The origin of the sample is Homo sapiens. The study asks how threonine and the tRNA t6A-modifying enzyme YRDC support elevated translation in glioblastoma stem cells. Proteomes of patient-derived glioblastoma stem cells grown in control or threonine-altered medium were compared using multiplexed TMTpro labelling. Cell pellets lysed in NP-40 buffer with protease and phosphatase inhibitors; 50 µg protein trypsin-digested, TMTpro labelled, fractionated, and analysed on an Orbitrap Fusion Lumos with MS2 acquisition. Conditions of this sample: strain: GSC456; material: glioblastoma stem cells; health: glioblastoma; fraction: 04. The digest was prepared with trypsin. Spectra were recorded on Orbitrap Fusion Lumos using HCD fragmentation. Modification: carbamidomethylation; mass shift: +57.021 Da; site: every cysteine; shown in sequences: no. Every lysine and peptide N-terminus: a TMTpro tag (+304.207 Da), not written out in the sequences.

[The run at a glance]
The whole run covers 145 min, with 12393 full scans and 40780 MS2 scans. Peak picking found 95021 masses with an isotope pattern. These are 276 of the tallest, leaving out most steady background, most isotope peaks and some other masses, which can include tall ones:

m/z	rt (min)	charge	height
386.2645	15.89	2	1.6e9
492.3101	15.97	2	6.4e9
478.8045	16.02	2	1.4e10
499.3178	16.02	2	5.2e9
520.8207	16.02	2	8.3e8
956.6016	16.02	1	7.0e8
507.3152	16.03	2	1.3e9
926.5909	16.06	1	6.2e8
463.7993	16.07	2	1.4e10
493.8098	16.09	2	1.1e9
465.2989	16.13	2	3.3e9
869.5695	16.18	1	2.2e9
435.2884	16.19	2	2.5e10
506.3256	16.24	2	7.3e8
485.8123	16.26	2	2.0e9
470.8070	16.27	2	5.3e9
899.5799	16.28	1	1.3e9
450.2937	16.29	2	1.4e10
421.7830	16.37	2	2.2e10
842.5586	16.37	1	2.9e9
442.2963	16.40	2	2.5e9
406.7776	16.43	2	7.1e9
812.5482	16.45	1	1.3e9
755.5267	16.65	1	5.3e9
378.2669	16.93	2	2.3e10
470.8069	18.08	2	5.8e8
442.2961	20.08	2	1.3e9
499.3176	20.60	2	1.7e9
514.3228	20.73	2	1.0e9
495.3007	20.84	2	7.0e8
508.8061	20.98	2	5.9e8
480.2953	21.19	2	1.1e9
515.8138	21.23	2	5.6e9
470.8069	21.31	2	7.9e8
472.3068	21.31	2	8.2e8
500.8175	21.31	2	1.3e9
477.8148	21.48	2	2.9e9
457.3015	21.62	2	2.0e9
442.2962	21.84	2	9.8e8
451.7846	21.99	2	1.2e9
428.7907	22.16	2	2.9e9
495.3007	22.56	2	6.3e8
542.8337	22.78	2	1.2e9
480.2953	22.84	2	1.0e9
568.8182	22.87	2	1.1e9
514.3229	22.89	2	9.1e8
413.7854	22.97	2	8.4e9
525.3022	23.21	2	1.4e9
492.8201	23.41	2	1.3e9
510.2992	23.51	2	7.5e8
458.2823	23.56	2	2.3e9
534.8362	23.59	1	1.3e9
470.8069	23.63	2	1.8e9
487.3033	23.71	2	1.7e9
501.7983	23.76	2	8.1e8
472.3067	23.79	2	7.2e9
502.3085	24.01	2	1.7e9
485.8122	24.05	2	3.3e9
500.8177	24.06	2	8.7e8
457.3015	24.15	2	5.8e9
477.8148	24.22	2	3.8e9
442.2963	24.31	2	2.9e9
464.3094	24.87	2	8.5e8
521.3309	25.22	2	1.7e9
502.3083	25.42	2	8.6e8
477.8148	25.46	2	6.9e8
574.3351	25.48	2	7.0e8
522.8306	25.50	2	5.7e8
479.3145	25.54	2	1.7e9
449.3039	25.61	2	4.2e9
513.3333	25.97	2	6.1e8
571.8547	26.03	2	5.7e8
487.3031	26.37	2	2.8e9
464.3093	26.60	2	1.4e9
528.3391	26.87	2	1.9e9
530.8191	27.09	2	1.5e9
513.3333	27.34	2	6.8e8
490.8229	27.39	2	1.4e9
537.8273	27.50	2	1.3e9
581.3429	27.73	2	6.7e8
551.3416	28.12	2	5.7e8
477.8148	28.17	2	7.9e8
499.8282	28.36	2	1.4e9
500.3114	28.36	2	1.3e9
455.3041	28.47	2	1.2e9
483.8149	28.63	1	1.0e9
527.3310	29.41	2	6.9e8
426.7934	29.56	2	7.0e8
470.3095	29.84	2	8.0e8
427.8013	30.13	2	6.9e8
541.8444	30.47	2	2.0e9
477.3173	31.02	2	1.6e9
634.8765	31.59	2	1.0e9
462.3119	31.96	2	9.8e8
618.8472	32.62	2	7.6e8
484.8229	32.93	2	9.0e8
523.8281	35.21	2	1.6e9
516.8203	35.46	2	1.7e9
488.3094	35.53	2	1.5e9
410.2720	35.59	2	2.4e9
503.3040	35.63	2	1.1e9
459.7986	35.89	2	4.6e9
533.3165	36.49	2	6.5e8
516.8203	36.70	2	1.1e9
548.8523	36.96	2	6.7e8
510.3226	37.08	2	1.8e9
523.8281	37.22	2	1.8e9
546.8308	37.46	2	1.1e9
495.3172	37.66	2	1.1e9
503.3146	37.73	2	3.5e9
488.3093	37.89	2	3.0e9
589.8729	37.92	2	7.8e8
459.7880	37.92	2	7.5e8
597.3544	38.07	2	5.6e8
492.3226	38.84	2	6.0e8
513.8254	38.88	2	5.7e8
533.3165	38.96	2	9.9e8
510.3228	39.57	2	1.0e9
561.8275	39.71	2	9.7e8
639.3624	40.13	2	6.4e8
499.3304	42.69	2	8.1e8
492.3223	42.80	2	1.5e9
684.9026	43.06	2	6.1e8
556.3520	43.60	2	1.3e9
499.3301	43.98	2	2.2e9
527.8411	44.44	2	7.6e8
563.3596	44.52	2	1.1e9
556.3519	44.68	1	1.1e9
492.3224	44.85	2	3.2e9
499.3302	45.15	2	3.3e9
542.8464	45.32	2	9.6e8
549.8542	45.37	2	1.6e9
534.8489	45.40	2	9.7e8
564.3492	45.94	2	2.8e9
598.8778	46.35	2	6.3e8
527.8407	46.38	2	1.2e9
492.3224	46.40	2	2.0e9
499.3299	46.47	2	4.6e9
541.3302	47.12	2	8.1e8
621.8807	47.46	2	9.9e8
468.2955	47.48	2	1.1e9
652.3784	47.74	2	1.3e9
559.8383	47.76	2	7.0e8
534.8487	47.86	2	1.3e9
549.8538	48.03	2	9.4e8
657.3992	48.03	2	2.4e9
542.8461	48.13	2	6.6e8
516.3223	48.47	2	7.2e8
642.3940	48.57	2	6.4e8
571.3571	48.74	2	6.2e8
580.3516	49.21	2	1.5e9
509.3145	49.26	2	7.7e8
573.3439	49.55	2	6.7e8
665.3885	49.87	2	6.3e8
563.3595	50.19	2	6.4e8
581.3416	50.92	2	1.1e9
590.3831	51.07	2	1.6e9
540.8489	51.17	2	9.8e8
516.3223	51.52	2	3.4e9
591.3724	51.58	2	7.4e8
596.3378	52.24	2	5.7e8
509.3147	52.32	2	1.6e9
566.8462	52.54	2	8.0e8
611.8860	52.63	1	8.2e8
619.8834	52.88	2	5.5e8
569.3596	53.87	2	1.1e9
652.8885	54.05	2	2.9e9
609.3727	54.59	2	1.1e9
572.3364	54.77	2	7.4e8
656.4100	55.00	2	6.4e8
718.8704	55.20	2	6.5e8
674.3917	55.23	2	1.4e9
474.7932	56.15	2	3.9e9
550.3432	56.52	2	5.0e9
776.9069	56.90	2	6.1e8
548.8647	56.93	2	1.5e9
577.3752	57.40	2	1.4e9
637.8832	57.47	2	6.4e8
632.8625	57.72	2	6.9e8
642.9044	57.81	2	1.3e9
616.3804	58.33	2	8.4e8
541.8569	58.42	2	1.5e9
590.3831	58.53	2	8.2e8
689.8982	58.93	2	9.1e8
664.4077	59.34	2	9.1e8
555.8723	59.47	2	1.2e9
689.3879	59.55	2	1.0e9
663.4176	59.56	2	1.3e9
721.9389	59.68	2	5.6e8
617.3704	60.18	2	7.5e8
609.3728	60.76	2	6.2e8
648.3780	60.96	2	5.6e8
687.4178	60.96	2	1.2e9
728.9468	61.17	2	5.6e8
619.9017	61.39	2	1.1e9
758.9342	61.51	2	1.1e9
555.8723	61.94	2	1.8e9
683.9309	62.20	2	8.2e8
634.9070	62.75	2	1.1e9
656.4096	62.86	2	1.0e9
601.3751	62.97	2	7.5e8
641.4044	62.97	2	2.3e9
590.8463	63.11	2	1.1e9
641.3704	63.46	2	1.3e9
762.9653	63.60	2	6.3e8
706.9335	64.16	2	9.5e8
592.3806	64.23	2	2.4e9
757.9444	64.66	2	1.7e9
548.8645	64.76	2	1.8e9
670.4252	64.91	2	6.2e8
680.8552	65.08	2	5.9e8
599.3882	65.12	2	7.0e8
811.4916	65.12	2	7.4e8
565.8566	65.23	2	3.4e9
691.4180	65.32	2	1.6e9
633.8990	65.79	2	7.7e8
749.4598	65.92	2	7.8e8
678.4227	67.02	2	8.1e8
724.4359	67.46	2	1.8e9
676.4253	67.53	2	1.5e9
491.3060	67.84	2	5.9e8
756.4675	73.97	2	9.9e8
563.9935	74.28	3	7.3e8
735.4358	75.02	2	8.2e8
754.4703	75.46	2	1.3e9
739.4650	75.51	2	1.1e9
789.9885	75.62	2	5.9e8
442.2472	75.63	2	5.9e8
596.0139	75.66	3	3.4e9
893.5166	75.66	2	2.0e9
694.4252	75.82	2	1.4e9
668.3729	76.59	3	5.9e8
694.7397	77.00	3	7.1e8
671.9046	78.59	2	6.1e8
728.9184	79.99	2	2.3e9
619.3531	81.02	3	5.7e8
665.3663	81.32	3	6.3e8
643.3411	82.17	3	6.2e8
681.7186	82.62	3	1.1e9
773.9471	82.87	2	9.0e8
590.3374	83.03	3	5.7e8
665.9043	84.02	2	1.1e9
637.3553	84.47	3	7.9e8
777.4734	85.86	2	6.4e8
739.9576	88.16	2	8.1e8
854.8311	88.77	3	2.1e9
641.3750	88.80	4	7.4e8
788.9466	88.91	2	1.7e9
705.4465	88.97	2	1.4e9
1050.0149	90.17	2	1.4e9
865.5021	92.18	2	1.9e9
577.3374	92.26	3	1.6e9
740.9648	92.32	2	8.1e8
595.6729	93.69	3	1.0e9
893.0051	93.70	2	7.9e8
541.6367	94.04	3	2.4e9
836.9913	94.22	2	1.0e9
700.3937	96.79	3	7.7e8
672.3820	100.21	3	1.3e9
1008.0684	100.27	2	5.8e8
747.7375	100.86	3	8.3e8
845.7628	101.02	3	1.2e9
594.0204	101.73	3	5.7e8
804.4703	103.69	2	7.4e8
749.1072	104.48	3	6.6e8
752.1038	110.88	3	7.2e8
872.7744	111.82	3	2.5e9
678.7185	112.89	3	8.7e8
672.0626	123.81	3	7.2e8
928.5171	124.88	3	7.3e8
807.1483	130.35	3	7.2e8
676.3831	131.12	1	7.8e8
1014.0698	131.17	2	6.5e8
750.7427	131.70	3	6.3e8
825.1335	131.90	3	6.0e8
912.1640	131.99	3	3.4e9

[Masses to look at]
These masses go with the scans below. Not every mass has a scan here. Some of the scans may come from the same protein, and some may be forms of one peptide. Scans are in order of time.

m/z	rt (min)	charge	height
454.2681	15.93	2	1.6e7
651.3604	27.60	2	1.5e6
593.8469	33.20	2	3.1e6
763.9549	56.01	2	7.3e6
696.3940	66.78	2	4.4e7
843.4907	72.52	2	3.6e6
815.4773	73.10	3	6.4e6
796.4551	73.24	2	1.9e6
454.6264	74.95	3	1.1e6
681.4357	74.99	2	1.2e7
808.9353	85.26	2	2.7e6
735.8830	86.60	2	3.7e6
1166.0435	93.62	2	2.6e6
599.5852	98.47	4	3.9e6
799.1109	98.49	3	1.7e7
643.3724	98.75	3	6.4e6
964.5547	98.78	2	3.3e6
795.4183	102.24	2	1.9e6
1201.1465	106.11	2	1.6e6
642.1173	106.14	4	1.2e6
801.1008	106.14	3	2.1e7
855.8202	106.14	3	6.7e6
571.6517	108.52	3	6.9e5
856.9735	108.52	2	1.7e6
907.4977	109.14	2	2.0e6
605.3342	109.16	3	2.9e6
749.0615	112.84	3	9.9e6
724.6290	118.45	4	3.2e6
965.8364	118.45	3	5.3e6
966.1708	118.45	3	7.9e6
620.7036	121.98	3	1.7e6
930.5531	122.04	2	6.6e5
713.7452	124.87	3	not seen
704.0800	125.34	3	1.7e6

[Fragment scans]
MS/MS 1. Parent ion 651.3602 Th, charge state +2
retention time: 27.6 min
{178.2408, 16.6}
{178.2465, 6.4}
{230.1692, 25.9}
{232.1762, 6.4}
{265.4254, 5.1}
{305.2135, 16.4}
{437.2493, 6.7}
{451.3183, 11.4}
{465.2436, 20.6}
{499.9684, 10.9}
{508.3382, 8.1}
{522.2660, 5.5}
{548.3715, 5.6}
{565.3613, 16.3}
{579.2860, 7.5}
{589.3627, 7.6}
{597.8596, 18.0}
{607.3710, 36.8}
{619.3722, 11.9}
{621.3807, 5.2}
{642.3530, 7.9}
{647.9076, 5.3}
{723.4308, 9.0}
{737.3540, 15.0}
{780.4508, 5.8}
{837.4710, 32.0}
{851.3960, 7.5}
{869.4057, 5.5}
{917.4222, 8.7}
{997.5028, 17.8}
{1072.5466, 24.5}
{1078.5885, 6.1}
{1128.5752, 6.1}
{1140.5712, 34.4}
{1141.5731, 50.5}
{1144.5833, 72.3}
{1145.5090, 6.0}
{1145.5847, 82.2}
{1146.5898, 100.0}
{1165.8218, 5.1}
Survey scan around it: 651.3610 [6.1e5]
Peak annotations: {"y1": 451.3183, "y2": 508.3382, "y3": 565.3613, "y5": 723.4308, "y6": 780.4508, "y7": 837.4710, "b1": 465.2436, "b2": 522.2660, "b3": 579.2860, "b5": 737.3540, "b7": 851.3960, "a1": 437.2493, "parent-H2O^2": 642.3530, "tag ion": 305.2135}
Proposed peptide: CGGASGGK
Estimated probability: 0.99
Source protein: Sal-like protein 1 (SALL1, Q9NSC2)

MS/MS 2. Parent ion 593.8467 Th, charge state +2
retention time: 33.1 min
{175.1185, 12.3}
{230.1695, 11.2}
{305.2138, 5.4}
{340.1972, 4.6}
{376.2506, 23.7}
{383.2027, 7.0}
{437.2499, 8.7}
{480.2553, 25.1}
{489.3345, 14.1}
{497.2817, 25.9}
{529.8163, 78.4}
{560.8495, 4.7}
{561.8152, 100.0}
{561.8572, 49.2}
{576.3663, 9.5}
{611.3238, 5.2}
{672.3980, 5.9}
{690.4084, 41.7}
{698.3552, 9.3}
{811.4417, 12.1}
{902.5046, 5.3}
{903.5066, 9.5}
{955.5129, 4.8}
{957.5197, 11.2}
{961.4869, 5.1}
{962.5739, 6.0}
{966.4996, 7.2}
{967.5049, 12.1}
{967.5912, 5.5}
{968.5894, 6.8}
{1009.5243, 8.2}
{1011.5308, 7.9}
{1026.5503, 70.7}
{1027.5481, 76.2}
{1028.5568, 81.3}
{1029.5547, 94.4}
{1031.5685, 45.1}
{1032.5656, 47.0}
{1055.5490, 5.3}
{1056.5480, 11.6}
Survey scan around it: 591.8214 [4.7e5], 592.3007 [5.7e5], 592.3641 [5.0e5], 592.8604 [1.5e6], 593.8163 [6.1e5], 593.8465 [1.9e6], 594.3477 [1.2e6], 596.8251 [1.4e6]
Peak annotations: {"y1": 175.1185, "y4": 497.2817, "y5": 611.3238, "y6": 698.3552, "y7": 811.4417, "b1": 376.2506, "b2": 489.3345, "b3": 576.3663, "b4": 690.4084, "y3-NH3": 383.2027, "y4-NH3": 480.2553, "b4-H2O": 672.3980, "tag ion": 305.2138}
Proposed peptide: AISNPPQR
Estimated probability: 0.99
Source protein: Spliceosome associated factor 3, U4/U6 recycling protein (SART3, Q15020)

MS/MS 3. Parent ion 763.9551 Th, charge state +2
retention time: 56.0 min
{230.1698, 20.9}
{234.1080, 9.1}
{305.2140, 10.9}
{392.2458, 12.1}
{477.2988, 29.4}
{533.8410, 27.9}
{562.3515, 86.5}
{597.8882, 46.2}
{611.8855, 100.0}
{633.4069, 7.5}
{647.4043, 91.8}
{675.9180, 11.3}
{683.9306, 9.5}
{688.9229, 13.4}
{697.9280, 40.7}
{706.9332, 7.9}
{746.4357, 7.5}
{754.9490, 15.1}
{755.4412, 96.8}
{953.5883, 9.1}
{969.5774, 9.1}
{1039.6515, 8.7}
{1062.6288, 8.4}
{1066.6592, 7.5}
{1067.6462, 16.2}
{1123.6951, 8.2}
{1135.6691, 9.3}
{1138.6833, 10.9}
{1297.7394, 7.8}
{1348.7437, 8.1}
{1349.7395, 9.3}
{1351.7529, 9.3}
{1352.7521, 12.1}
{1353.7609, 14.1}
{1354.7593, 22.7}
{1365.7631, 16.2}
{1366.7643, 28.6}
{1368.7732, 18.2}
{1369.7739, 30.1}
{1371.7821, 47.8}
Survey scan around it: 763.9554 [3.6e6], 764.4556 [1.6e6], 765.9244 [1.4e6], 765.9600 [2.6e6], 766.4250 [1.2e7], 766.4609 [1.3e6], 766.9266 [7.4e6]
Peak annotations: {"y2": 234.1080, "y8": 1135.6691, "b1": 392.2458, "b3": 953.5883, "b4^2": 533.8410, "b5": 1123.6951, "b5^2": 562.3515, "b6^2": 611.8855, "b7^2": 647.4043, "b8^2": 697.9280, "b8-H2O^2": 688.9229, "parent-H2O^2": 754.9490, "parent-NH3^2": 755.4412, "tag ion": 305.2140}
Proposed peptide: SKELGVATN
Estimated probability: 0.99
Source protein: Bifunctional methylenetetrahydrofolate dehydrogenase/cyclohydrolase, mitochondrial (MTHFD2, P13995)

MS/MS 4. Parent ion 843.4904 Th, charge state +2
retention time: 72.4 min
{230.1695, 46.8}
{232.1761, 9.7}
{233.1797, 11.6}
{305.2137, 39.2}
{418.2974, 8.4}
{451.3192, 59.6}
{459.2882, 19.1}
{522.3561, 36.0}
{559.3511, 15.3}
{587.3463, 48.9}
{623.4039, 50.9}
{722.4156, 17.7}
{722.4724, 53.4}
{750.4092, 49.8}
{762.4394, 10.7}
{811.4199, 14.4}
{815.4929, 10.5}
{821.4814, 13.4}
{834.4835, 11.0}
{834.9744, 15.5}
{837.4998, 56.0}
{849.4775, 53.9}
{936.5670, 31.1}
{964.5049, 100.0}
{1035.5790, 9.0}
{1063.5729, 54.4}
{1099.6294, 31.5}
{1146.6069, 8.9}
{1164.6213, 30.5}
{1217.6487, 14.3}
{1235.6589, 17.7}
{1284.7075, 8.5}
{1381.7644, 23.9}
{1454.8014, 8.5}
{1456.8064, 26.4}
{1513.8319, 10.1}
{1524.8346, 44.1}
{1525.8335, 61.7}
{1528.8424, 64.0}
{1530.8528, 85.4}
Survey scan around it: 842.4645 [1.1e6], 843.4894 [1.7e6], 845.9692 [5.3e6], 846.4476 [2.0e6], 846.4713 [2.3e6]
Peak annotations: {"y1": 451.3192, "y2": 522.3561, "y3": 623.4039, "y4": 722.4724, "y5": 837.4998, "y6": 936.5670, "y7": 1099.6294, "y9": 1284.7075, "b2": 459.2882, "b3": 587.3463, "b4": 750.4092, "b5": 849.4775, "b6": 964.5049, "b7": 1063.5729, "b8": 1164.6213, "b9": 1235.6589, "b8-H2O": 1146.6069, "b9-H2O": 1217.6487, "a3": 559.3511, "a4": 722.4156, "a5": 821.4814, "a7": 1035.5790, "parent-H2O^2": 834.4835, "parent-NH3^2": 834.9744, "tag ion": 305.2137}
Proposed peptide: PGQYVDVTAK
Estimated probability: 0.99
Source protein: Large ribosomal subunit protein uL3m (MRPL3, P09001)

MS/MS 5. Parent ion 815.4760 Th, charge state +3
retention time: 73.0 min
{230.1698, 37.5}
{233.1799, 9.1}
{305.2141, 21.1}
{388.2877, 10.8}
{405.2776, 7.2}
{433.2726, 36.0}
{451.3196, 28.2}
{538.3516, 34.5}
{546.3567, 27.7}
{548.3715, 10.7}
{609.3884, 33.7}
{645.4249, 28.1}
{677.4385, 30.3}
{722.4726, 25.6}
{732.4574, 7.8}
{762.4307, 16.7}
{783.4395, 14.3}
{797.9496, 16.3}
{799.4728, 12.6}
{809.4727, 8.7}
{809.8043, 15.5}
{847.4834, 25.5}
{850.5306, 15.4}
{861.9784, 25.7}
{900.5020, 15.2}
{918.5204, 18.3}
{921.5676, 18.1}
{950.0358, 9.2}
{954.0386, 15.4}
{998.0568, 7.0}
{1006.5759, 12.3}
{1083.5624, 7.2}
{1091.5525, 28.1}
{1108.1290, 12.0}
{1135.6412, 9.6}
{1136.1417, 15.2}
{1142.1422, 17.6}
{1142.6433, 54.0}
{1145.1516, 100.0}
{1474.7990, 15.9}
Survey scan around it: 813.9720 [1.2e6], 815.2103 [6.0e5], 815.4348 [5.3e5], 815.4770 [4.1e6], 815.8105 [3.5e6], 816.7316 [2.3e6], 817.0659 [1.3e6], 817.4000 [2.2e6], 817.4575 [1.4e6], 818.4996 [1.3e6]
Peak annotations: {"y1": 451.3196, "y2": 538.3516, "y3": 609.3884, "y4": 722.4726, "y5": 850.5306, "y6": 921.5676, "y7^2": 677.4385, "y9^2": 799.4728, "y11^2": 900.5020, "y12^2": 950.0358, "y13^2": 1006.5759, "b1": 433.2726, "b2": 546.3567, "b3": 645.4249, "b4": 732.4574, "b5": 847.4834, "b7": 1091.5525, "b8^2": 762.4307, "b9^2": 797.9496, "b10^2": 861.9784, "b11^2": 918.5204, "b12^2": 954.0386, "y13-NH3^2": 998.0568, "a1": 405.2776, "parent-H2O^3": 809.4727, "parent-NH3^3": 809.8043, "tag ion": 305.2141}
Proposed peptide: QLVSDEDKAQLASK
Estimated probability: 0.99
Source protein: Large ribosomal subunit protein uL3m (MRPL3, P09001)

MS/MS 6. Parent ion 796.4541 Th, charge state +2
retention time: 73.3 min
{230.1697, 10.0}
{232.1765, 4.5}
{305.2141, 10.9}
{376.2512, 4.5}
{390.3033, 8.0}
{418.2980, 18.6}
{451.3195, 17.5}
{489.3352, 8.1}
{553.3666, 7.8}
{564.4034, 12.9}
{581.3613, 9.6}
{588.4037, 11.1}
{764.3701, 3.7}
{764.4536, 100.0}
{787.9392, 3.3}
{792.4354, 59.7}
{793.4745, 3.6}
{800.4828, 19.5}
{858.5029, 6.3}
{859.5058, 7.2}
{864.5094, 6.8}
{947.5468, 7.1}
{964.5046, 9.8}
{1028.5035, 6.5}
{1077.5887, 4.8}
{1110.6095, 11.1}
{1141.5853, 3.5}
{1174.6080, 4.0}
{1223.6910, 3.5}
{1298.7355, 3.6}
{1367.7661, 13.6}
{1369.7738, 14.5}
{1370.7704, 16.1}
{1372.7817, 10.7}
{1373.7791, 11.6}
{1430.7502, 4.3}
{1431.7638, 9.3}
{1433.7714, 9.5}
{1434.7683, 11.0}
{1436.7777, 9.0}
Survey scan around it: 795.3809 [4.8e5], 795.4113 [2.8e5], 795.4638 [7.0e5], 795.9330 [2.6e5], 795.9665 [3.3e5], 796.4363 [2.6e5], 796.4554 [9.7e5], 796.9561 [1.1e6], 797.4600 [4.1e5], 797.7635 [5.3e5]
Peak annotations: {"y1": 451.3195, "y2": 564.4034, "y4": 793.4745, "y5": 864.5094, "y7": 1174.6080, "b1": 418.2980, "b2": 581.3613, "b6": 1028.5035, "b7": 1141.5853, "y6-CH4SO": 947.5468, "y7-CH4SO": 1110.6095, "b6-CH4SO": 964.5046, "b7-CH4SO": 1077.5887, "a1": 390.3033, "a2": 553.3666, "parent-CH4SO^2": 764.4536, "parent-NH3^2": 787.9392, "tag ion": 305.2141}
Proposed peptide: LYM[Oxidation]ANDLK
Estimated probability: 0.99
Source protein: Glutathione S-transferase kappa 1 (GSTK1, Q9Y2Q3)

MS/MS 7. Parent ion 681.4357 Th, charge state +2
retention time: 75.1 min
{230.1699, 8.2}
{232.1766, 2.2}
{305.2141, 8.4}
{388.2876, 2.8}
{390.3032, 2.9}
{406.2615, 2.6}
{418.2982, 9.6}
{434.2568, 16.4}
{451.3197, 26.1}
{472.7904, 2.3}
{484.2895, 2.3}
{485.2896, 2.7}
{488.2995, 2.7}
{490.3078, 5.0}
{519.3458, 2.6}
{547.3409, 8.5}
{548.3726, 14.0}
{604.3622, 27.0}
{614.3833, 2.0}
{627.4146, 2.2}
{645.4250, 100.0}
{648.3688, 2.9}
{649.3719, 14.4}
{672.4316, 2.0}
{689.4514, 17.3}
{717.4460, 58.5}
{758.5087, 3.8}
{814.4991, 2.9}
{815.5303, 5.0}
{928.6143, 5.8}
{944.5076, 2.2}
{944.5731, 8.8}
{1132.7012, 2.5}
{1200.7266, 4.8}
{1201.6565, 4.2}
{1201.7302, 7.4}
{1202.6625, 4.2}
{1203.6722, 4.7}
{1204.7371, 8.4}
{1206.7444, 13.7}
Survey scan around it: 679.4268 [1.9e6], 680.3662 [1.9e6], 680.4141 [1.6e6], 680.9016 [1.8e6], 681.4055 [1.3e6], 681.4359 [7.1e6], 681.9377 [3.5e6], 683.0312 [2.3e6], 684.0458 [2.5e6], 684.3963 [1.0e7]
Peak annotations: {"y1": 451.3197, "y2": 548.3726, "y3": 645.4250, "y4": 758.5087, "y5": 815.5303, "y6": 928.6143, "b1": 434.2568, "b2": 547.3409, "b3": 604.3622, "b4": 717.4460, "b5": 814.4991, "y3-H2O": 627.4146, "a1": 406.2615, "a2": 519.3458, "a4": 689.4514, "parent-H2O^2": 672.4316, "tag ion": 305.2141}
Proposed peptide: ELGLPPK
Estimated probability: 0.99
Source protein: Large ribosomal subunit protein uL3m (MRPL3, P09001)

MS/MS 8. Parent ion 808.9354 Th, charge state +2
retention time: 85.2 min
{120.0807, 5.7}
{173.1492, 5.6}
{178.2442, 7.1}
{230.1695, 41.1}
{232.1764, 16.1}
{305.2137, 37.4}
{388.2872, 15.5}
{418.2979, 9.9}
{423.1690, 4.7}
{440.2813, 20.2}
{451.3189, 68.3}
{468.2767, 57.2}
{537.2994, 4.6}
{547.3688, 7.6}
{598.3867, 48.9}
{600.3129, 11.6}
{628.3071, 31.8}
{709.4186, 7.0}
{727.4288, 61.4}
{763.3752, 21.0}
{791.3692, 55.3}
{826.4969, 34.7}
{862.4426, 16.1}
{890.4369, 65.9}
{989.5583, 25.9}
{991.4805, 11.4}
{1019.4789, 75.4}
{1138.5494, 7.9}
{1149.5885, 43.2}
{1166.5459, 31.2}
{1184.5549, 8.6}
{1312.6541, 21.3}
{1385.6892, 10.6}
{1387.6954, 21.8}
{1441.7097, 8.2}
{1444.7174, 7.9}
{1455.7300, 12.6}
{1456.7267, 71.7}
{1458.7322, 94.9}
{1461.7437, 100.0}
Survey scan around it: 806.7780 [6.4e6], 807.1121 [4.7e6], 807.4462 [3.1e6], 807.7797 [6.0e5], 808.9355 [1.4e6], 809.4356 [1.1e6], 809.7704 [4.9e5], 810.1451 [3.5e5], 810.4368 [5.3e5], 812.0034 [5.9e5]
Peak annotations: {"y1": 451.3189, "y2": 598.3867, "y3": 727.4288, "y4": 826.4969, "y5": 989.5583, "y6": 1149.5885, "b1": 468.2767, "b2": 628.3071, "b3": 791.3692, "b4": 890.4369, "b5": 1019.4789, "b6": 1166.5459, "y3-H2O": 709.4186, "a1": 440.2813, "a2": 600.3129, "a3": 763.3752, "a4": 862.4426, "a5": 991.4805, "a6": 1138.5494, "int CYV": 423.1690, "imm. F": 120.0807, "tag ion": 305.2137}
Proposed peptide: YCYVEFK
Estimated probability: 0.99
Source protein: Spliceosome associated factor 3, U4/U6 recycling protein (SART3, Q15020)

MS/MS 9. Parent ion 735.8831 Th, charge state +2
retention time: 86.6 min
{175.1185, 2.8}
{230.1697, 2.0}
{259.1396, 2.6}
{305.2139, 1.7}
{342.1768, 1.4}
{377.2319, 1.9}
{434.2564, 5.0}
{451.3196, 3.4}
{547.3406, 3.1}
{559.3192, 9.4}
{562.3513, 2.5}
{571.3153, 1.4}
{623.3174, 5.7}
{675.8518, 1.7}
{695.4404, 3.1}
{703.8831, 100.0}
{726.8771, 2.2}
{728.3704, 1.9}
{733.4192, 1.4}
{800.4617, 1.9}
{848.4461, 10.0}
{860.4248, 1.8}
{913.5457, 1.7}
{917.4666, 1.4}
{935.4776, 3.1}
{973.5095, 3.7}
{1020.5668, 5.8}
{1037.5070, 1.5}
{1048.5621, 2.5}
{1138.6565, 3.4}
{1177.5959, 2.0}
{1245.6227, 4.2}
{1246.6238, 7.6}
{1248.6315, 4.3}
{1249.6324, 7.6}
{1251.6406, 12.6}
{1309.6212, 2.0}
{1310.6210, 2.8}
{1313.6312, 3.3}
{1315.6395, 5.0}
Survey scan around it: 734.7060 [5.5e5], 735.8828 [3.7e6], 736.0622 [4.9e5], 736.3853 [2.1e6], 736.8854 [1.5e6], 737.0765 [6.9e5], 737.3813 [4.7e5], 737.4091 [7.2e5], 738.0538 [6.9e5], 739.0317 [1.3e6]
Peak annotations: {"y1": 175.1185, "y5": 623.3174, "y8": 1037.5070, "b1": 434.2564, "b2": 547.3406, "b3": 733.4192, "b4": 848.4461, "b5": 935.4776, "b6": 1048.5621, "y2-NH3": 259.1396, "y5-CH4SO": 559.3192, "y7-CH4SO": 860.4248, "y8-CH4SO": 973.5095, "b5-H2O": 917.4666, "b7-H2O": 1177.5959, "a6": 1020.5668, "parent-CH4SO^2": 703.8831, "parent-H2O^2": 726.8771, "tag ion": 305.2139}
Proposed peptide: ELWDSIM[Oxidation]TR
Estimated probability: 0.99
Source protein: Spliceosome associated factor 3, U4/U6 recycling protein (SART3, Q15020)

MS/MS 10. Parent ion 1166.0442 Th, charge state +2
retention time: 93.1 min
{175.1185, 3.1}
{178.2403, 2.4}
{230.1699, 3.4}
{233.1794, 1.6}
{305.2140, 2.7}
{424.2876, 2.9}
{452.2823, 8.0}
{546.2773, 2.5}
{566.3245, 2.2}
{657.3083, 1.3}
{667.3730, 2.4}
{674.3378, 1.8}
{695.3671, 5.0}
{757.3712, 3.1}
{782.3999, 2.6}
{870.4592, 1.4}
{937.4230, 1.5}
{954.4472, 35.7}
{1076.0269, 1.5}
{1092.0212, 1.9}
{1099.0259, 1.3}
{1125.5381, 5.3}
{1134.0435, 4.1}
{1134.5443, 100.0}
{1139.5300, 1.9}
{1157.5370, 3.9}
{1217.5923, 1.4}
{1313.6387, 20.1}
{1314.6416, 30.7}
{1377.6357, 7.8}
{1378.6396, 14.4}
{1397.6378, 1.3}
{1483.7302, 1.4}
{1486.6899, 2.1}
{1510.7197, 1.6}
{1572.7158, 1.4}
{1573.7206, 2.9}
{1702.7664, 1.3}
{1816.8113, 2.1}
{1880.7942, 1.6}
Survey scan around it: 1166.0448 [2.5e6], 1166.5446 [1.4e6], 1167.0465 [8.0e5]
Peak annotations: {"y1": 175.1185, "y4": 546.2773, "y5": 674.3378, "y11": 1377.6357, "b1": 452.2823, "b2": 566.3245, "b3": 695.3671, "b4": 782.3999, "b6": 954.4472, "b10": 1397.6378, "b11": 1510.7197, "y5-NH3": 657.3083, "y6-CH4SO": 757.3712, "y7-CH4SO": 870.4592, "y11-CH4SO": 1313.6387, "y14-CH4SO": 1572.7158, "b6-NH3": 937.4230, "a1": 424.2876, "a3": 667.3730, "parent-CH4SO^2": 1134.0435, "parent-NH3^2": 1157.5370, "tag ion": 305.2140, "y11-CH4SO 13C": 1314.6416}
Proposed peptide: FNESGDPSCVIM[Oxidation]QNWAR
Estimated probability: 0.99
Source protein: Spliceosome associated factor 3, U4/U6 recycling protein (SART3, Q15020)

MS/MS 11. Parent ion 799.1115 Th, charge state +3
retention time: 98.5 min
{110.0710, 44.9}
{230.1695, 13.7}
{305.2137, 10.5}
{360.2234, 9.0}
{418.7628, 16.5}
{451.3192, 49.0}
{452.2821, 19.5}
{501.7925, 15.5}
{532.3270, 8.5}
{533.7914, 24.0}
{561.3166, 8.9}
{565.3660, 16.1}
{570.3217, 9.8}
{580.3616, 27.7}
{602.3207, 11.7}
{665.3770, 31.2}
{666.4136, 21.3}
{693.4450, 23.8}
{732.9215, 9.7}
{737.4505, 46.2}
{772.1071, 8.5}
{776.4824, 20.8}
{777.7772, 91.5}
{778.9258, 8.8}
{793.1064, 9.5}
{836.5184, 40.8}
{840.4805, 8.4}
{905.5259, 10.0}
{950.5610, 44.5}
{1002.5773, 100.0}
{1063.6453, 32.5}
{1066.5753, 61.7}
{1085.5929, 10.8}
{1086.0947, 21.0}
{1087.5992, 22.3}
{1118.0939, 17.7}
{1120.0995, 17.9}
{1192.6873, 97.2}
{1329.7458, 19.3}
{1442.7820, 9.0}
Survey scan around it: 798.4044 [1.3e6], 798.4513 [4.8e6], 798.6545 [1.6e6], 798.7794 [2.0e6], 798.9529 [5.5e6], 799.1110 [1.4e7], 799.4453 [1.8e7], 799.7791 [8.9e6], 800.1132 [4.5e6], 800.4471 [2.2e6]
Peak annotations: {"y1": 451.3192, "y2": 580.3616, "y3": 693.4450, "y4": 840.4805, "y6": 1066.5753, "y6^2": 533.7914, "y7^2": 602.3207, "b1": 452.2821, "b2": 565.3660, "b3": 666.4136, "b4": 737.4505, "b5": 836.5184, "b6": 950.5610, "b7": 1063.6453, "b8": 1192.6873, "b9": 1329.7458, "b9^2": 665.3770, "y4-CH4SO": 776.4824, "y5-CH4SO": 905.5259, "y6-CH4SO": 1002.5773, "y6-CH4SO^2": 501.7925, "y7-CH4SO^2": 570.3217, "parent-CH4SO^3": 777.7772, "parent-H2O^3": 793.1064, "imm. H": 110.0710, "tag ion": 305.2137}
Proposed peptide: FLTAVNLEHPEM[Oxidation]LEK
Estimated probability: 0.99
Source protein: Glutathione S-transferase kappa 1 (GSTK1, Q9Y2Q3)

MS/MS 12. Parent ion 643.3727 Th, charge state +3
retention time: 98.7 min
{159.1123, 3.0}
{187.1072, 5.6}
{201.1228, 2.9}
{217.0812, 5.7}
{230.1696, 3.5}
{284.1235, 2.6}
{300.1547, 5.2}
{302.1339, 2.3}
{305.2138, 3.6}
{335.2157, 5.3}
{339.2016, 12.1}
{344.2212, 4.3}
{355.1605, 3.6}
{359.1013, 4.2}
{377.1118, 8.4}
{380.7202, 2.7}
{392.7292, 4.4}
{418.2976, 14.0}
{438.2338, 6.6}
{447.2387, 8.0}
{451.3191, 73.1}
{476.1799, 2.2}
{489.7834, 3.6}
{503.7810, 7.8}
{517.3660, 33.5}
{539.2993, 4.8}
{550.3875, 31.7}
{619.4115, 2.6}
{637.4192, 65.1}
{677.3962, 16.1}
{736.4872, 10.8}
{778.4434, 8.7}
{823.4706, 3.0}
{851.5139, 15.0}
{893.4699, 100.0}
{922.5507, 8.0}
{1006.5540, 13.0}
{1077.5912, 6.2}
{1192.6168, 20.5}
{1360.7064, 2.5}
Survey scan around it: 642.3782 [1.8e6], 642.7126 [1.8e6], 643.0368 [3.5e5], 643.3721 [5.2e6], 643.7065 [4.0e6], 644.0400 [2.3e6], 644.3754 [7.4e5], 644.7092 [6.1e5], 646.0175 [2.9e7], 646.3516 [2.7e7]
Peak annotations: {"y1": 451.3191, "y2": 550.3875, "y3": 637.4192, "y4": 736.4872, "y5": 851.5139, "y6": 922.5507, "b1": 418.2976, "b2": 517.3660, "b3": 677.3962, "b4": 778.4434, "b5": 893.4699, "b6": 1006.5540, "b7": 1077.5912, "b8": 1192.6168, "y3-H2O": 619.4115, "b10-H2O": 1360.7064, "int VS-CO": 159.1123, "int VS": 187.1072, "int TD": 217.0812, "int DVS-H2O": 284.1235, "int DIA": 300.1547, "int DVS": 302.1339, "int CTD-H2O": 359.1013, "int CTD": 377.1118, "int VCTD": 476.1799, "tag ion": 305.2138}
Proposed peptide: LVCTDIADVSVK
Estimated probability: 0.99
Source protein: mRNA cap guanine-N(7) methyltransferase (RNMT, O43148)

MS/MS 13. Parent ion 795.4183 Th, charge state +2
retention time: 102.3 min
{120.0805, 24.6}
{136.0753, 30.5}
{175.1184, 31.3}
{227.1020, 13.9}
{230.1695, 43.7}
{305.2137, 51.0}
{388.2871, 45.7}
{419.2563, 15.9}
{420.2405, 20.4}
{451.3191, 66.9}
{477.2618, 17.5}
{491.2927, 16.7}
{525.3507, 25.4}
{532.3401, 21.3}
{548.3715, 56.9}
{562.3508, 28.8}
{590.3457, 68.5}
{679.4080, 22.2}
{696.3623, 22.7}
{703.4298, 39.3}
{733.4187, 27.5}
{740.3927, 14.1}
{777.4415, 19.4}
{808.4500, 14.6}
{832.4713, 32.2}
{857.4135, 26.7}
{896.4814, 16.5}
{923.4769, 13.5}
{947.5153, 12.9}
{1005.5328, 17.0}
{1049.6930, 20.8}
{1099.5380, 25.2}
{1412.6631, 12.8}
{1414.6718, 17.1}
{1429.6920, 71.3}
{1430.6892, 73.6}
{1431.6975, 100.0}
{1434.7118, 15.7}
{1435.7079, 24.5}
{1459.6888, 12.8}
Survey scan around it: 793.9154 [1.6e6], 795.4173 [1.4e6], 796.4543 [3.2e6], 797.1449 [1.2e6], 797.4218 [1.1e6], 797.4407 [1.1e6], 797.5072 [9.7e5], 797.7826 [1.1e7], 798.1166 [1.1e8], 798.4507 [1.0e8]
Peak annotations: {"y1": 175.1184, "y6": 857.4135, "y8": 1099.5380, "b1": 491.2927, "b3": 733.4187, "b4": 896.4814, "imm. Y": 136.0753, "tag ion": 305.2137}
Proposed peptide: WLEYYNLER
Estimated probability: 0.60
Source protein: Spliceosome associated factor 3, U4/U6 recycling protein (SART3, Q15020), if the peptide is right

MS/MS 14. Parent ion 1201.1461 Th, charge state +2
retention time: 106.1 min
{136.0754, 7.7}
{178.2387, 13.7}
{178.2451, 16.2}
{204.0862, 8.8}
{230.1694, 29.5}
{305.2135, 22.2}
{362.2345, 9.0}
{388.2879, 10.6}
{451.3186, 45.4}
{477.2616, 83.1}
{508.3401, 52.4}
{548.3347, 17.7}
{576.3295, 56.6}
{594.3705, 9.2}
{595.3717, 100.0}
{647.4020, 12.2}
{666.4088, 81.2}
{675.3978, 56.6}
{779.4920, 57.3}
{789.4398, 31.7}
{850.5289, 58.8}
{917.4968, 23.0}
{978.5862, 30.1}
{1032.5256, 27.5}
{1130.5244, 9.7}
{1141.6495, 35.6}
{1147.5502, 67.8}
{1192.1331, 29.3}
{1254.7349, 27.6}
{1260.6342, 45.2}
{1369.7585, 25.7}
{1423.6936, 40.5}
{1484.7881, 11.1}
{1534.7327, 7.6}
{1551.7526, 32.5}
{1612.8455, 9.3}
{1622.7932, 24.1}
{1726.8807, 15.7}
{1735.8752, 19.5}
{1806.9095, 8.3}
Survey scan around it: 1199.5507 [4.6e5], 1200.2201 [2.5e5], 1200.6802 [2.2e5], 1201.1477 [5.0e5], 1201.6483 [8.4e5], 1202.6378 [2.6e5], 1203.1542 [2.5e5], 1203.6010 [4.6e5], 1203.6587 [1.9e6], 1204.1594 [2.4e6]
Peak annotations: {"y1": 451.3186, "y2": 508.3401, "y3": 595.3717, "y4": 666.4088, "y5": 779.4920, "y6": 850.5289, "y7": 978.5862, "y8": 1141.6495, "y9": 1254.7349, "y10": 1369.7585, "y11": 1484.7881, "y12": 1612.8455, "y13": 1726.8807, "b1": 362.2345, "b2": 477.2616, "b3": 576.3295, "b4": 675.3978, "b5": 789.4398, "b6": 917.4968, "b7": 1032.5256, "b8": 1147.5502, "b9": 1260.6342, "b10": 1423.6936, "b11": 1551.7526, "b12": 1622.7932, "b13": 1735.8752, "b14": 1806.9095, "b8-NH3": 1130.5244, "b11-NH3": 1534.7327, "a3": 548.3347, "a4": 647.4020, "parent-H2O^2": 1192.1331, "imm. Y": 136.0754, "tag ion": 305.2135}
Proposed peptide: GDVVNQDDLYQALASGK
Estimated probability: 0.99
Source protein: Glyoxylate reductase/hydroxypyruvate reductase (GRHPR, Q9UBQ7)

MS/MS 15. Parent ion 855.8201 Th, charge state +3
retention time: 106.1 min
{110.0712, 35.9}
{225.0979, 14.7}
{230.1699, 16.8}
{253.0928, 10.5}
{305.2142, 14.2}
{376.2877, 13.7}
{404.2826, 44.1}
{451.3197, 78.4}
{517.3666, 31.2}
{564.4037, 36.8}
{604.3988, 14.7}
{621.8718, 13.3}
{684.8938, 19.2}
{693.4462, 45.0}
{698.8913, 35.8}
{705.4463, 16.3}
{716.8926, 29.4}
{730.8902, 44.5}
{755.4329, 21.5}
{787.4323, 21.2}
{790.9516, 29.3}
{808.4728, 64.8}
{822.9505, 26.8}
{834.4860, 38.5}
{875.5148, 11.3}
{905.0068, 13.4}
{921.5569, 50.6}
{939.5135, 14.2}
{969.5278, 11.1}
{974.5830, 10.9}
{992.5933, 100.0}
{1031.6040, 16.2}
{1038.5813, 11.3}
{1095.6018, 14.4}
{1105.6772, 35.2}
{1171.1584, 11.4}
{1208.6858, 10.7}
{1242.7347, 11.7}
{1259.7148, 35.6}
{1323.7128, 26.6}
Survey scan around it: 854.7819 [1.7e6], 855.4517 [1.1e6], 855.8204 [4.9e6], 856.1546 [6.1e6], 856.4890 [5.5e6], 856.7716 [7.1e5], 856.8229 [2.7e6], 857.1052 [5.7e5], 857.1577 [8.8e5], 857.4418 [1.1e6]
Peak annotations: {"y1": 451.3197, "y2": 564.4037, "y3": 693.4462, "y4": 808.4728, "y5": 921.5569, "y6": 992.5933, "y7": 1105.6772, "y8": 1242.7347, "y8^2": 621.8718, "b1": 404.2826, "b2": 517.3666, "b3": 604.3988, "b4": 705.4463, "b6": 939.5135, "b7": 1038.5813, "b8": 1095.6018, "b9": 1208.6858, "b10": 1323.7128, "b11^2": 730.8902, "b12^2": 787.4323, "b13^2": 822.9505, "y6-H2O": 974.5830, "y11-H2O^2": 755.4329, "b6-CH4SO": 875.5148, "b8-CH4SO": 1031.6040, "b10-CH4SO": 1259.7148, "a1": 376.2877, "parent-CH4SO^3": 834.4860, "int DH-CO": 225.0979, "int DH": 253.0928, "imm. H": 110.0712, "tag ion": 305.2142}
Proposed peptide: VISTM[Oxidation]SVGIDHLALDEIK
Estimated probability: 0.99
Source protein: Glyoxylate reductase/hydroxypyruvate reductase (GRHPR, Q9UBQ7)

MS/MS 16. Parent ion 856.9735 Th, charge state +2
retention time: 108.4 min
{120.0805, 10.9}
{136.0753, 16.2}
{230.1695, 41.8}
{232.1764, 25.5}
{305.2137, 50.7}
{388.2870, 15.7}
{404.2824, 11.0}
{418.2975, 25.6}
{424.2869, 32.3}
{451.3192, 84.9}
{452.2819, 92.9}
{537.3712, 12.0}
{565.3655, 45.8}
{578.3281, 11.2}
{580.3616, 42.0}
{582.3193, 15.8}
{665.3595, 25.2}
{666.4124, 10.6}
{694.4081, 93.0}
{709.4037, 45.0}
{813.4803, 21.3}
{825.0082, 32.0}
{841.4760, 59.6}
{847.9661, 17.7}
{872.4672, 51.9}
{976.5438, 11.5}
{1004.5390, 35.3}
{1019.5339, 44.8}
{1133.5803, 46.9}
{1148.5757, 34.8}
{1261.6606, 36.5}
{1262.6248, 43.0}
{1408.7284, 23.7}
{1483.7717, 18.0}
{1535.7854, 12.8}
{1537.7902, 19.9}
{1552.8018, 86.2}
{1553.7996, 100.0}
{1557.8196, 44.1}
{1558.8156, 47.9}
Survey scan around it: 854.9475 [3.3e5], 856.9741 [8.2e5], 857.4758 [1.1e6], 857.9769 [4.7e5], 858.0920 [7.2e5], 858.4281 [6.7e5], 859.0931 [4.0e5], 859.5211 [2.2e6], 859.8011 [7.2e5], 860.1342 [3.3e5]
Peak annotations: {"y1": 451.3192, "y2": 580.3616, "y3": 709.4037, "y4": 872.4672, "y5": 1019.5339, "y6": 1148.5757, "y7": 1261.6606, "b1": 452.2819, "b2": 565.3655, "b3": 694.4081, "b4": 841.4760, "b5": 1004.5390, "b6": 1133.5803, "b7": 1262.6248, "a1": 424.2869, "a2": 537.3712, "a3": 666.4124, "a4": 813.4803, "a5": 976.5438, "parent-H2O^2": 847.9661, "imm. F": 120.0805, "imm. Y": 136.0753, "tag ion": 305.2137}
Proposed peptide: FLEFYEEK
Estimated probability: 0.99
Source protein: mRNA cap guanine-N(7) methyltransferase (RNMT, O43148)

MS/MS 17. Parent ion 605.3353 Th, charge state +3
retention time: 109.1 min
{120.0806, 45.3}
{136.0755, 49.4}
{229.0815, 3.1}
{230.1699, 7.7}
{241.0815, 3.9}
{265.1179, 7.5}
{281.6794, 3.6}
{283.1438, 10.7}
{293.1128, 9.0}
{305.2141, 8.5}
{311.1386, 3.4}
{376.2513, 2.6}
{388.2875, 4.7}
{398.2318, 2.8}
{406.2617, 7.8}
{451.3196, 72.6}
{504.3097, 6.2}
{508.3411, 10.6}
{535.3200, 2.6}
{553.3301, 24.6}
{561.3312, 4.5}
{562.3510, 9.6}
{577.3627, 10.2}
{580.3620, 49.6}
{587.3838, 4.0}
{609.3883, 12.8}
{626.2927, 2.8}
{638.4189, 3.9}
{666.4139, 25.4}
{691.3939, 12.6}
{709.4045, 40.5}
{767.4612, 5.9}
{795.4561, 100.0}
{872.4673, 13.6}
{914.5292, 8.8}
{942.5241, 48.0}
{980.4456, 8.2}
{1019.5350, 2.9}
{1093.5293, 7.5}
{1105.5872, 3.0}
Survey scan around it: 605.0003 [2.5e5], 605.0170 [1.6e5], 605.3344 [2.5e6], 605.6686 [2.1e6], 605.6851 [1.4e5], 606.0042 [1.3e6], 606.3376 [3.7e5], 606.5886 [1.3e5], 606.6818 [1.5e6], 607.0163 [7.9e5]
Compared with scan 16, this peptide measures about 101.05 Da heavier. Recurring here: scan 16's y1, y2, y3, y4 and y5. Shifted by that mass: that scan's b1 to 553.3301 (b2 here), b2 to 666.4139 (b3 here), b3 to 795.4561 (b4 here), b4 to 942.5241 (b5 here), b5 to 1105.5872 (b6 here).
Peak annotations: {"y1": 451.3196, "y2": 580.3620, "y3": 709.4045, "y4": 872.4673, "y5": 1019.5350, "b1": 406.2617, "b2": 553.3301, "b3": 666.4139, "b4": 795.4561, "b5": 942.5241, "b6": 1105.5872, "y2-H2O": 562.3510, "y2-H2O^2": 281.6794, "y3-H2O": 691.3939, "b2-H2O": 535.3200, "a3": 638.4189, "a4": 767.4612, "a5": 914.5292, "int YE-CO": 265.1179, "int FY-CO": 283.1438, "int YE": 293.1128, "int FY": 311.1386, "imm. F": 120.0806, "imm. Y": 136.0755, "tag ion": 305.2141}
Proposed peptide: TFLEFYEEK
Estimated probability: 0.99
Source protein: mRNA cap guanine-N(7) methyltransferase (RNMT, O43148)

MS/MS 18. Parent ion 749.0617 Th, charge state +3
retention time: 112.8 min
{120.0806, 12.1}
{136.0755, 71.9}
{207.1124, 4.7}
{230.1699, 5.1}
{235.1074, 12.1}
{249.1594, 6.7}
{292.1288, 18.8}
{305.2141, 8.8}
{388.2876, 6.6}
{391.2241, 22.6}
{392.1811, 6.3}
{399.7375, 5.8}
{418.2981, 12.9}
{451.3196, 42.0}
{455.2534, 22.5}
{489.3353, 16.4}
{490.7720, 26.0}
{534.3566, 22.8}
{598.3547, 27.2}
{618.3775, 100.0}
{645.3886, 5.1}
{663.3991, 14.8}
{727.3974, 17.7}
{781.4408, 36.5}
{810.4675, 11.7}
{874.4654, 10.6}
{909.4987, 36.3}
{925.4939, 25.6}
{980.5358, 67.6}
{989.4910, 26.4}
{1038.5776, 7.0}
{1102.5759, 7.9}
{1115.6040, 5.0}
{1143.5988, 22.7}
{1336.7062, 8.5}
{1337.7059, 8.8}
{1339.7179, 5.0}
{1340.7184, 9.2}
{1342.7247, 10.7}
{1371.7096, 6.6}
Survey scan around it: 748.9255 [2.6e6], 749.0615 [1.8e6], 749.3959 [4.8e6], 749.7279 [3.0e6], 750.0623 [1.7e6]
Peak annotations: {"y1": 451.3196, "y2": 598.3547, "y3": 727.3974, "y4": 874.4654, "y5": 989.4910, "y6": 1102.5759, "b1": 418.2981, "b2": 489.3353, "b3": 618.3775, "b4": 781.4408, "b5": 909.4987, "b6": 980.5358, "b7": 1143.5988, "b9": 1371.7096, "y2-CH4SO": 534.3566, "y3-CH4SO": 663.3991, "y4-CH4SO": 810.4675, "y5-CH4SO": 925.4939, "y6-CH4SO": 1038.5776, "a7": 1115.6040, "int AY-CO": 207.1124, "int AY": 235.1074, "int YQ": 292.1288, "int YID": 392.1811, "imm. F": 120.0806, "imm. Y": 136.0755, "tag ion": 305.2141}
Proposed peptide: LAEYQAYIDFEM[Oxidation]K
Estimated probability: 0.99
Source protein: Spliceosome associated factor 3, U4/U6 recycling protein (SART3, Q15020)

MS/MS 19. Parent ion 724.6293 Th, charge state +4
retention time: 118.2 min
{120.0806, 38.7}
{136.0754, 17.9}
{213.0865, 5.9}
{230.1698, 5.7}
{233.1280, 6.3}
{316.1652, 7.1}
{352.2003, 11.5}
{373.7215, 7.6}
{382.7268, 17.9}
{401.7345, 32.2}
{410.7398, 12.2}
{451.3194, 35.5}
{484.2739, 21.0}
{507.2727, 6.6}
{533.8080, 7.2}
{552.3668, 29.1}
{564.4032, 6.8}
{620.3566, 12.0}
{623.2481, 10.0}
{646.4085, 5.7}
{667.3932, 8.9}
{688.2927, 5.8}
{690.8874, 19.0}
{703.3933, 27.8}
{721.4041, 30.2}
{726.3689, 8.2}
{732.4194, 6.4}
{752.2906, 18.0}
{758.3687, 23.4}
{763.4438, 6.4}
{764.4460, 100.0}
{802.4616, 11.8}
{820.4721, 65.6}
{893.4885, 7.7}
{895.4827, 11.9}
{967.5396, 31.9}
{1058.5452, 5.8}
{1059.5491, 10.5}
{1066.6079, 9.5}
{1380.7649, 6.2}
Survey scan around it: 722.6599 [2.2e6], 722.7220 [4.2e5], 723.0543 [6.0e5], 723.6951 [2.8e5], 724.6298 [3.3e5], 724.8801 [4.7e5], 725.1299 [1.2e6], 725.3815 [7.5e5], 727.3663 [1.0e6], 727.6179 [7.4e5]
Peak annotations: {"y1": 451.3194, "y2": 552.3668, "y3": 667.3932, "y4": 764.4460, "y4^2": 382.7268, "y5": 893.4885, "y10^2": 758.3687, "b2": 507.2727, "b3": 620.3566, "b4": 721.4041, "b5": 820.4721, "b6": 967.5396, "b7": 1066.6079, "b10": 1380.7649, "y4-H2O^2": 373.7215, "y10-CH4SO^2": 726.3689, "b4-H2O": 703.3933, "b5-H2O": 802.4616, "int PD": 213.0865, "int PYSM[Oxidation]Q": 623.2481, "int PYSM[Oxidation]QE": 752.2906, "imm. F": 120.0806, "imm. Y": 136.0754}
Proposed peptide: DSITVFVSNLPYSM[Oxidation]QEPDTK
Estimated probability: 0.99
Source protein: Spliceosome associated factor 3, U4/U6 recycling protein (SART3, Q15020)

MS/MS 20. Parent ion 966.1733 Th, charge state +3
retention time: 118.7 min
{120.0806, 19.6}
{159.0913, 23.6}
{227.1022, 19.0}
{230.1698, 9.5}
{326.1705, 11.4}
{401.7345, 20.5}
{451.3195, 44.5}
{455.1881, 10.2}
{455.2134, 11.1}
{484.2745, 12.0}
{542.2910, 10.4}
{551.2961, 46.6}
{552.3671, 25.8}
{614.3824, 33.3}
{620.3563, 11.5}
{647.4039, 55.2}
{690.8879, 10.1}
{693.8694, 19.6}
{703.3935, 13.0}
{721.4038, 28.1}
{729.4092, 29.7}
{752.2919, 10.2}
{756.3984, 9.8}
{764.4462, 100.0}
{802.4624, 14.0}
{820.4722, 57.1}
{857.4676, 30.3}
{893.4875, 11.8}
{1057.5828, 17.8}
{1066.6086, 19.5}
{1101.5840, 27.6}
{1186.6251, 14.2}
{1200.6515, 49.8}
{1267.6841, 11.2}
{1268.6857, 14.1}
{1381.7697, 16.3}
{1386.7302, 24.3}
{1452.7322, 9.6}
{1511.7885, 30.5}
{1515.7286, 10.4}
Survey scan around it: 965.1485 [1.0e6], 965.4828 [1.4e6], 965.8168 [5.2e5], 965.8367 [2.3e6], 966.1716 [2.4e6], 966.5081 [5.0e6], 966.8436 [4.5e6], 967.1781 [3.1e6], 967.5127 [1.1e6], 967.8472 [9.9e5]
Peak annotations: {"y1": 451.3195, "y2": 552.3671, "y4": 764.4462, "y5": 893.4875, "y10": 1515.7286, "b3": 620.3563, "b4": 721.4038, "b5": 820.4722, "b7": 1066.6086, "b9": 1267.6841, "b4-H2O": 703.3935, "b5-H2O": 802.4624, "int EP": 227.1022, "int PYSM[Oxidation]QE": 752.2919, "imm. F": 120.0806, "b9 13C": 1268.6857}
Proposed peptide: DSITVFVSNLPYSM[Oxidation]QEPDTK via the M+1 peak
Estimated probability: 0.98
Source protein: Spliceosome associated factor 3, U4/U6 recycling protein (SART3, Q15020)

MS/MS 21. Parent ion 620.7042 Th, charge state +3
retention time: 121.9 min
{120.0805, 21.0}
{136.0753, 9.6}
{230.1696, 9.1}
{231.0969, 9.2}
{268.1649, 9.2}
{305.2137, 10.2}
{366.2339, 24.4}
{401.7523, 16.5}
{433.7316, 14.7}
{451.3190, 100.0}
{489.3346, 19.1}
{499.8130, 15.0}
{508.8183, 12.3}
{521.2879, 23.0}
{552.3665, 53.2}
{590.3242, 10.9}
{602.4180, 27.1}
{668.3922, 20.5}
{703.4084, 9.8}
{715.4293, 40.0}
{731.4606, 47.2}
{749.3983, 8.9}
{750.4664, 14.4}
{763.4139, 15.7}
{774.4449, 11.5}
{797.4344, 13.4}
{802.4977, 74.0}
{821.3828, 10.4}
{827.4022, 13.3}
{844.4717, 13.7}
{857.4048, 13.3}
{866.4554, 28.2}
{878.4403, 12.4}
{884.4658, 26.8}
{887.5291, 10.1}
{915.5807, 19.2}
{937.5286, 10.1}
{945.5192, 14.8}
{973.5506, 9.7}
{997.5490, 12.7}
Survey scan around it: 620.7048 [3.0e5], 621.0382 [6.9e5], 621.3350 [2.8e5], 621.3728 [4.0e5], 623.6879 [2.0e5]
Peak annotations: {"y1": 451.3190, "y4": 750.4664, "b3": 668.3922, "b4": 797.4344, "b5": 884.4658, "b6": 997.5490, "b5-H2O": 866.4554, "imm. Y": 136.0753, "tag ion": 305.2137}
Proposed peptide: TYVESILEGIK
Estimated probability: 0.99
Source protein: N6-Methyl-AMP deaminase (MAPDA, Q6DHV7)

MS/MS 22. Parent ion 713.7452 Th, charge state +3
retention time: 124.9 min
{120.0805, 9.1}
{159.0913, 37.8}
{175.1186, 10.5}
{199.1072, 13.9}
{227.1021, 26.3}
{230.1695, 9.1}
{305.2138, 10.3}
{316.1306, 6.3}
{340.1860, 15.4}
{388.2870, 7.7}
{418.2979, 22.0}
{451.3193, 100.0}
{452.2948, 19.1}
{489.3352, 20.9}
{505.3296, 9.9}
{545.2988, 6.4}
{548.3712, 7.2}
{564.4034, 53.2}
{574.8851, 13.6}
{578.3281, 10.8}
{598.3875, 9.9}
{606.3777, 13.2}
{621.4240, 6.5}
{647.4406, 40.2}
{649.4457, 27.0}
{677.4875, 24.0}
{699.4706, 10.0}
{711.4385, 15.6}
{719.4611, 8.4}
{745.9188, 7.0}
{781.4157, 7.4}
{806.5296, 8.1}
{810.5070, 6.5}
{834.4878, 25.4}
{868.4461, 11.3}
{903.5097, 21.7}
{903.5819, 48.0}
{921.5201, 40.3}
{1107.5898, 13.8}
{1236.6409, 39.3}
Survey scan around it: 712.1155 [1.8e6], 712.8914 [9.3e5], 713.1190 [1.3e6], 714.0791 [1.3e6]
Peak annotations: {"y1": 451.3193, "y2": 564.4034, "y3": 677.4875, "y4": 806.5296, "y5": 903.5819, "y5^2": 452.2948, "b2": 505.3296, "b3": 606.3777, "b4": 719.4611, "b5": 834.4878, "b6": 921.5201, "b7": 1107.5898, "b8": 1236.6409, "b6-H2O": 903.5097, "int EP-CO": 199.1072, "int EP": 227.1021, "int WE": 316.1306, "int PEL": 340.1860, "imm. W": 159.0913, "tag ion": 305.2138}
Proposed peptide: SLTLDSWEPELLK
Estimated probability: 0.98
Source protein: Arf-GAP with coiled-coil, ANK repeat and PH domain-containing protein 3 (ACAP3, Q96P50)

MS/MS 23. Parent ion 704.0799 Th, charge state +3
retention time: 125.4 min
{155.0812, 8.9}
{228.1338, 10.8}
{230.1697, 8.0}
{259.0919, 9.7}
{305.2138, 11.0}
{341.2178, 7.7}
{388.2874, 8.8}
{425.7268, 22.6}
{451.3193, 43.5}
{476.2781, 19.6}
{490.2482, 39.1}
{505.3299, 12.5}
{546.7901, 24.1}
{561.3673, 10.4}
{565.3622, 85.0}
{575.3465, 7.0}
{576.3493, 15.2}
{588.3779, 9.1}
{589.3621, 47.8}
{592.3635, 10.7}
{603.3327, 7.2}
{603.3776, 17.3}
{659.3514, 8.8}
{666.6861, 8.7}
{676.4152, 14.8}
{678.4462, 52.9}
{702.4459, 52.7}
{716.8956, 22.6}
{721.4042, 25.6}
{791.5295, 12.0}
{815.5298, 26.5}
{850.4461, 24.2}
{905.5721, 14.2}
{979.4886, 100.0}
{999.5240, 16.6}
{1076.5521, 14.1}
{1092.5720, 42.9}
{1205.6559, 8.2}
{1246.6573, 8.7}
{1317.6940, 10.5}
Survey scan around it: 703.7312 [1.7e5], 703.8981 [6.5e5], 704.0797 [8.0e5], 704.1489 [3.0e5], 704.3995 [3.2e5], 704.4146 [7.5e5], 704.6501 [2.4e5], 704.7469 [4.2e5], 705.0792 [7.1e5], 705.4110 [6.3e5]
Peak annotations: {"y1": 451.3193, "y2": 565.3622, "y3": 678.4462, "y4": 791.5295, "y5": 905.5721, "b2": 505.3299, "b3": 592.3635, "b4": 721.4042, "b5": 850.4461, "b6": 979.4886, "b7": 1092.5720, "b8": 1205.6559, "int LN": 228.1338, "int EE": 259.0919, "int LLN": 341.2178, "tag ion": 305.2138}
Proposed peptide: SISEEELLNLINK
Estimated probability: 0.99
Source protein: Bifunctional methylenetetrahydrofolate dehydrogenase/cyclohydrolase, mitochondrial (MTHFD2, P13995)

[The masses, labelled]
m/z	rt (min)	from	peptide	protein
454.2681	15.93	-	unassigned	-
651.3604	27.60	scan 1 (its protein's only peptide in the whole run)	CGGASGGK	SALL1 (rests on one peptide)
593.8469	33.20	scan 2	AISNPPQR	SART3
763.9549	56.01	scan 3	SKELGVATN	MTHFD2
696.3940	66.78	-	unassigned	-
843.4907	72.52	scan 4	PGQYVDVTAK	MRPL3
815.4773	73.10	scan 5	QLVSDEDKAQLASK	MRPL3
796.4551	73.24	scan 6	LYM[Oxidation]ANDLK	GSTK1
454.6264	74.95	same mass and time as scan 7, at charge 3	ELGLPPK	MRPL3
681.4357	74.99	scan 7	ELGLPPK	MRPL3
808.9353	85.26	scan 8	YCYVEFK	SART3
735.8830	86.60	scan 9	ELWDSIM[Oxidation]TR	SART3
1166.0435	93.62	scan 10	FNESGDPSCVIM[Oxidation]QNWAR	SART3
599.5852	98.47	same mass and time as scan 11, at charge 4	FLTAVNLEHPEM[Oxidation]LEK	GSTK1
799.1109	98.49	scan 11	FLTAVNLEHPEM[Oxidation]LEK	GSTK1
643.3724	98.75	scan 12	LVCTDIADVSVK	RNMT
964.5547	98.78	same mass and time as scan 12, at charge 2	LVCTDIADVSVK	RNMT
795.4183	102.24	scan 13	WLEYYNLER (uncertain)	SART3, if the peptide is right
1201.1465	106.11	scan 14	GDVVNQDDLYQALASGK	GRHPR
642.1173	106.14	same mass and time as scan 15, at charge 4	VISTM[Oxidation]SVGIDHLALDEIK	GRHPR
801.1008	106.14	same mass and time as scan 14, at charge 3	GDVVNQDDLYQALASGK	GRHPR
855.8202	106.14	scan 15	VISTM[Oxidation]SVGIDHLALDEIK	GRHPR
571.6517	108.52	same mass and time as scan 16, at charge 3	FLEFYEEK	RNMT
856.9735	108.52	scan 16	FLEFYEEK	RNMT
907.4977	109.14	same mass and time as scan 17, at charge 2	TFLEFYEEK	RNMT
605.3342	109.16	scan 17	TFLEFYEEK	RNMT
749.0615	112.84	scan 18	LAEYQAYIDFEM[Oxidation]K	SART3
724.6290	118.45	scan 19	DSITVFVSNLPYSM[Oxidation]QEPDTK	SART3
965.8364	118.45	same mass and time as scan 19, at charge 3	DSITVFVSNLPYSM[Oxidation]QEPDTK	SART3
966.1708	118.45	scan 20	DSITVFVSNLPYSM[Oxidation]QEPDTK via the M+1 peak	SART3
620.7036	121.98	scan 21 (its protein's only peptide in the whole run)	TYVESILEGIK	MAPDA (rests on one peptide)
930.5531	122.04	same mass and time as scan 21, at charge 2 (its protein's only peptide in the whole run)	TYVESILEGIK	MAPDA (rests on one peptide)
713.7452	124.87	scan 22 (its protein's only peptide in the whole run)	SLTLDSWEPELLK	ACAP3 (rests on one peptide)
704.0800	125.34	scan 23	SISEEELLNLINK	MTHFD2

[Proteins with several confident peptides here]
- Scans 2, 8, 9, 10, 18, 19 and 20: 6 peptides of Spliceosome associated factor 3, U4/U6 recycling protein (SART3, Q15020). These scans cover residues 310-322, 464-480, 494-502, 702-721, 748-754 and 874-881 of its 963 residues. Scan 13 may belong here too.
- Scans 3 and 23: 2 peptides of Bifunctional methylenetetrahydrofolate dehydrogenase/cyclohydrolase, mitochondrial (MTHFD2, P13995). These scans cover residues 107-119 and 342-350 of its 350 residues.
- Scans 4, 5 and 7: 3 peptides of Large ribosomal subunit protein uL3m (MRPL3, P09001). These scans cover residues 63-76, 167-173 and 200-209 of its 348 residues.
- Scans 6 and 11: 2 peptides of Glutathione S-transferase kappa 1 (GSTK1, Q9Y2Q3). These scans cover residues 64-71 and 102-116 of its 226 residues.
- Scans 12, 16 and 17: 3 peptides of mRNA cap guanine-N(7) methyltransferase (RNMT, O43148). These scans cover residues 223-234 and 394-402 of its 476 residues.
- Scans 14 and 15: 2 peptides of Glyoxylate reductase/hydroxypyruvate reductase (GRHPR, Q9UBQ7). These scans cover residues 77-94 and 246-262 of its 328 residues.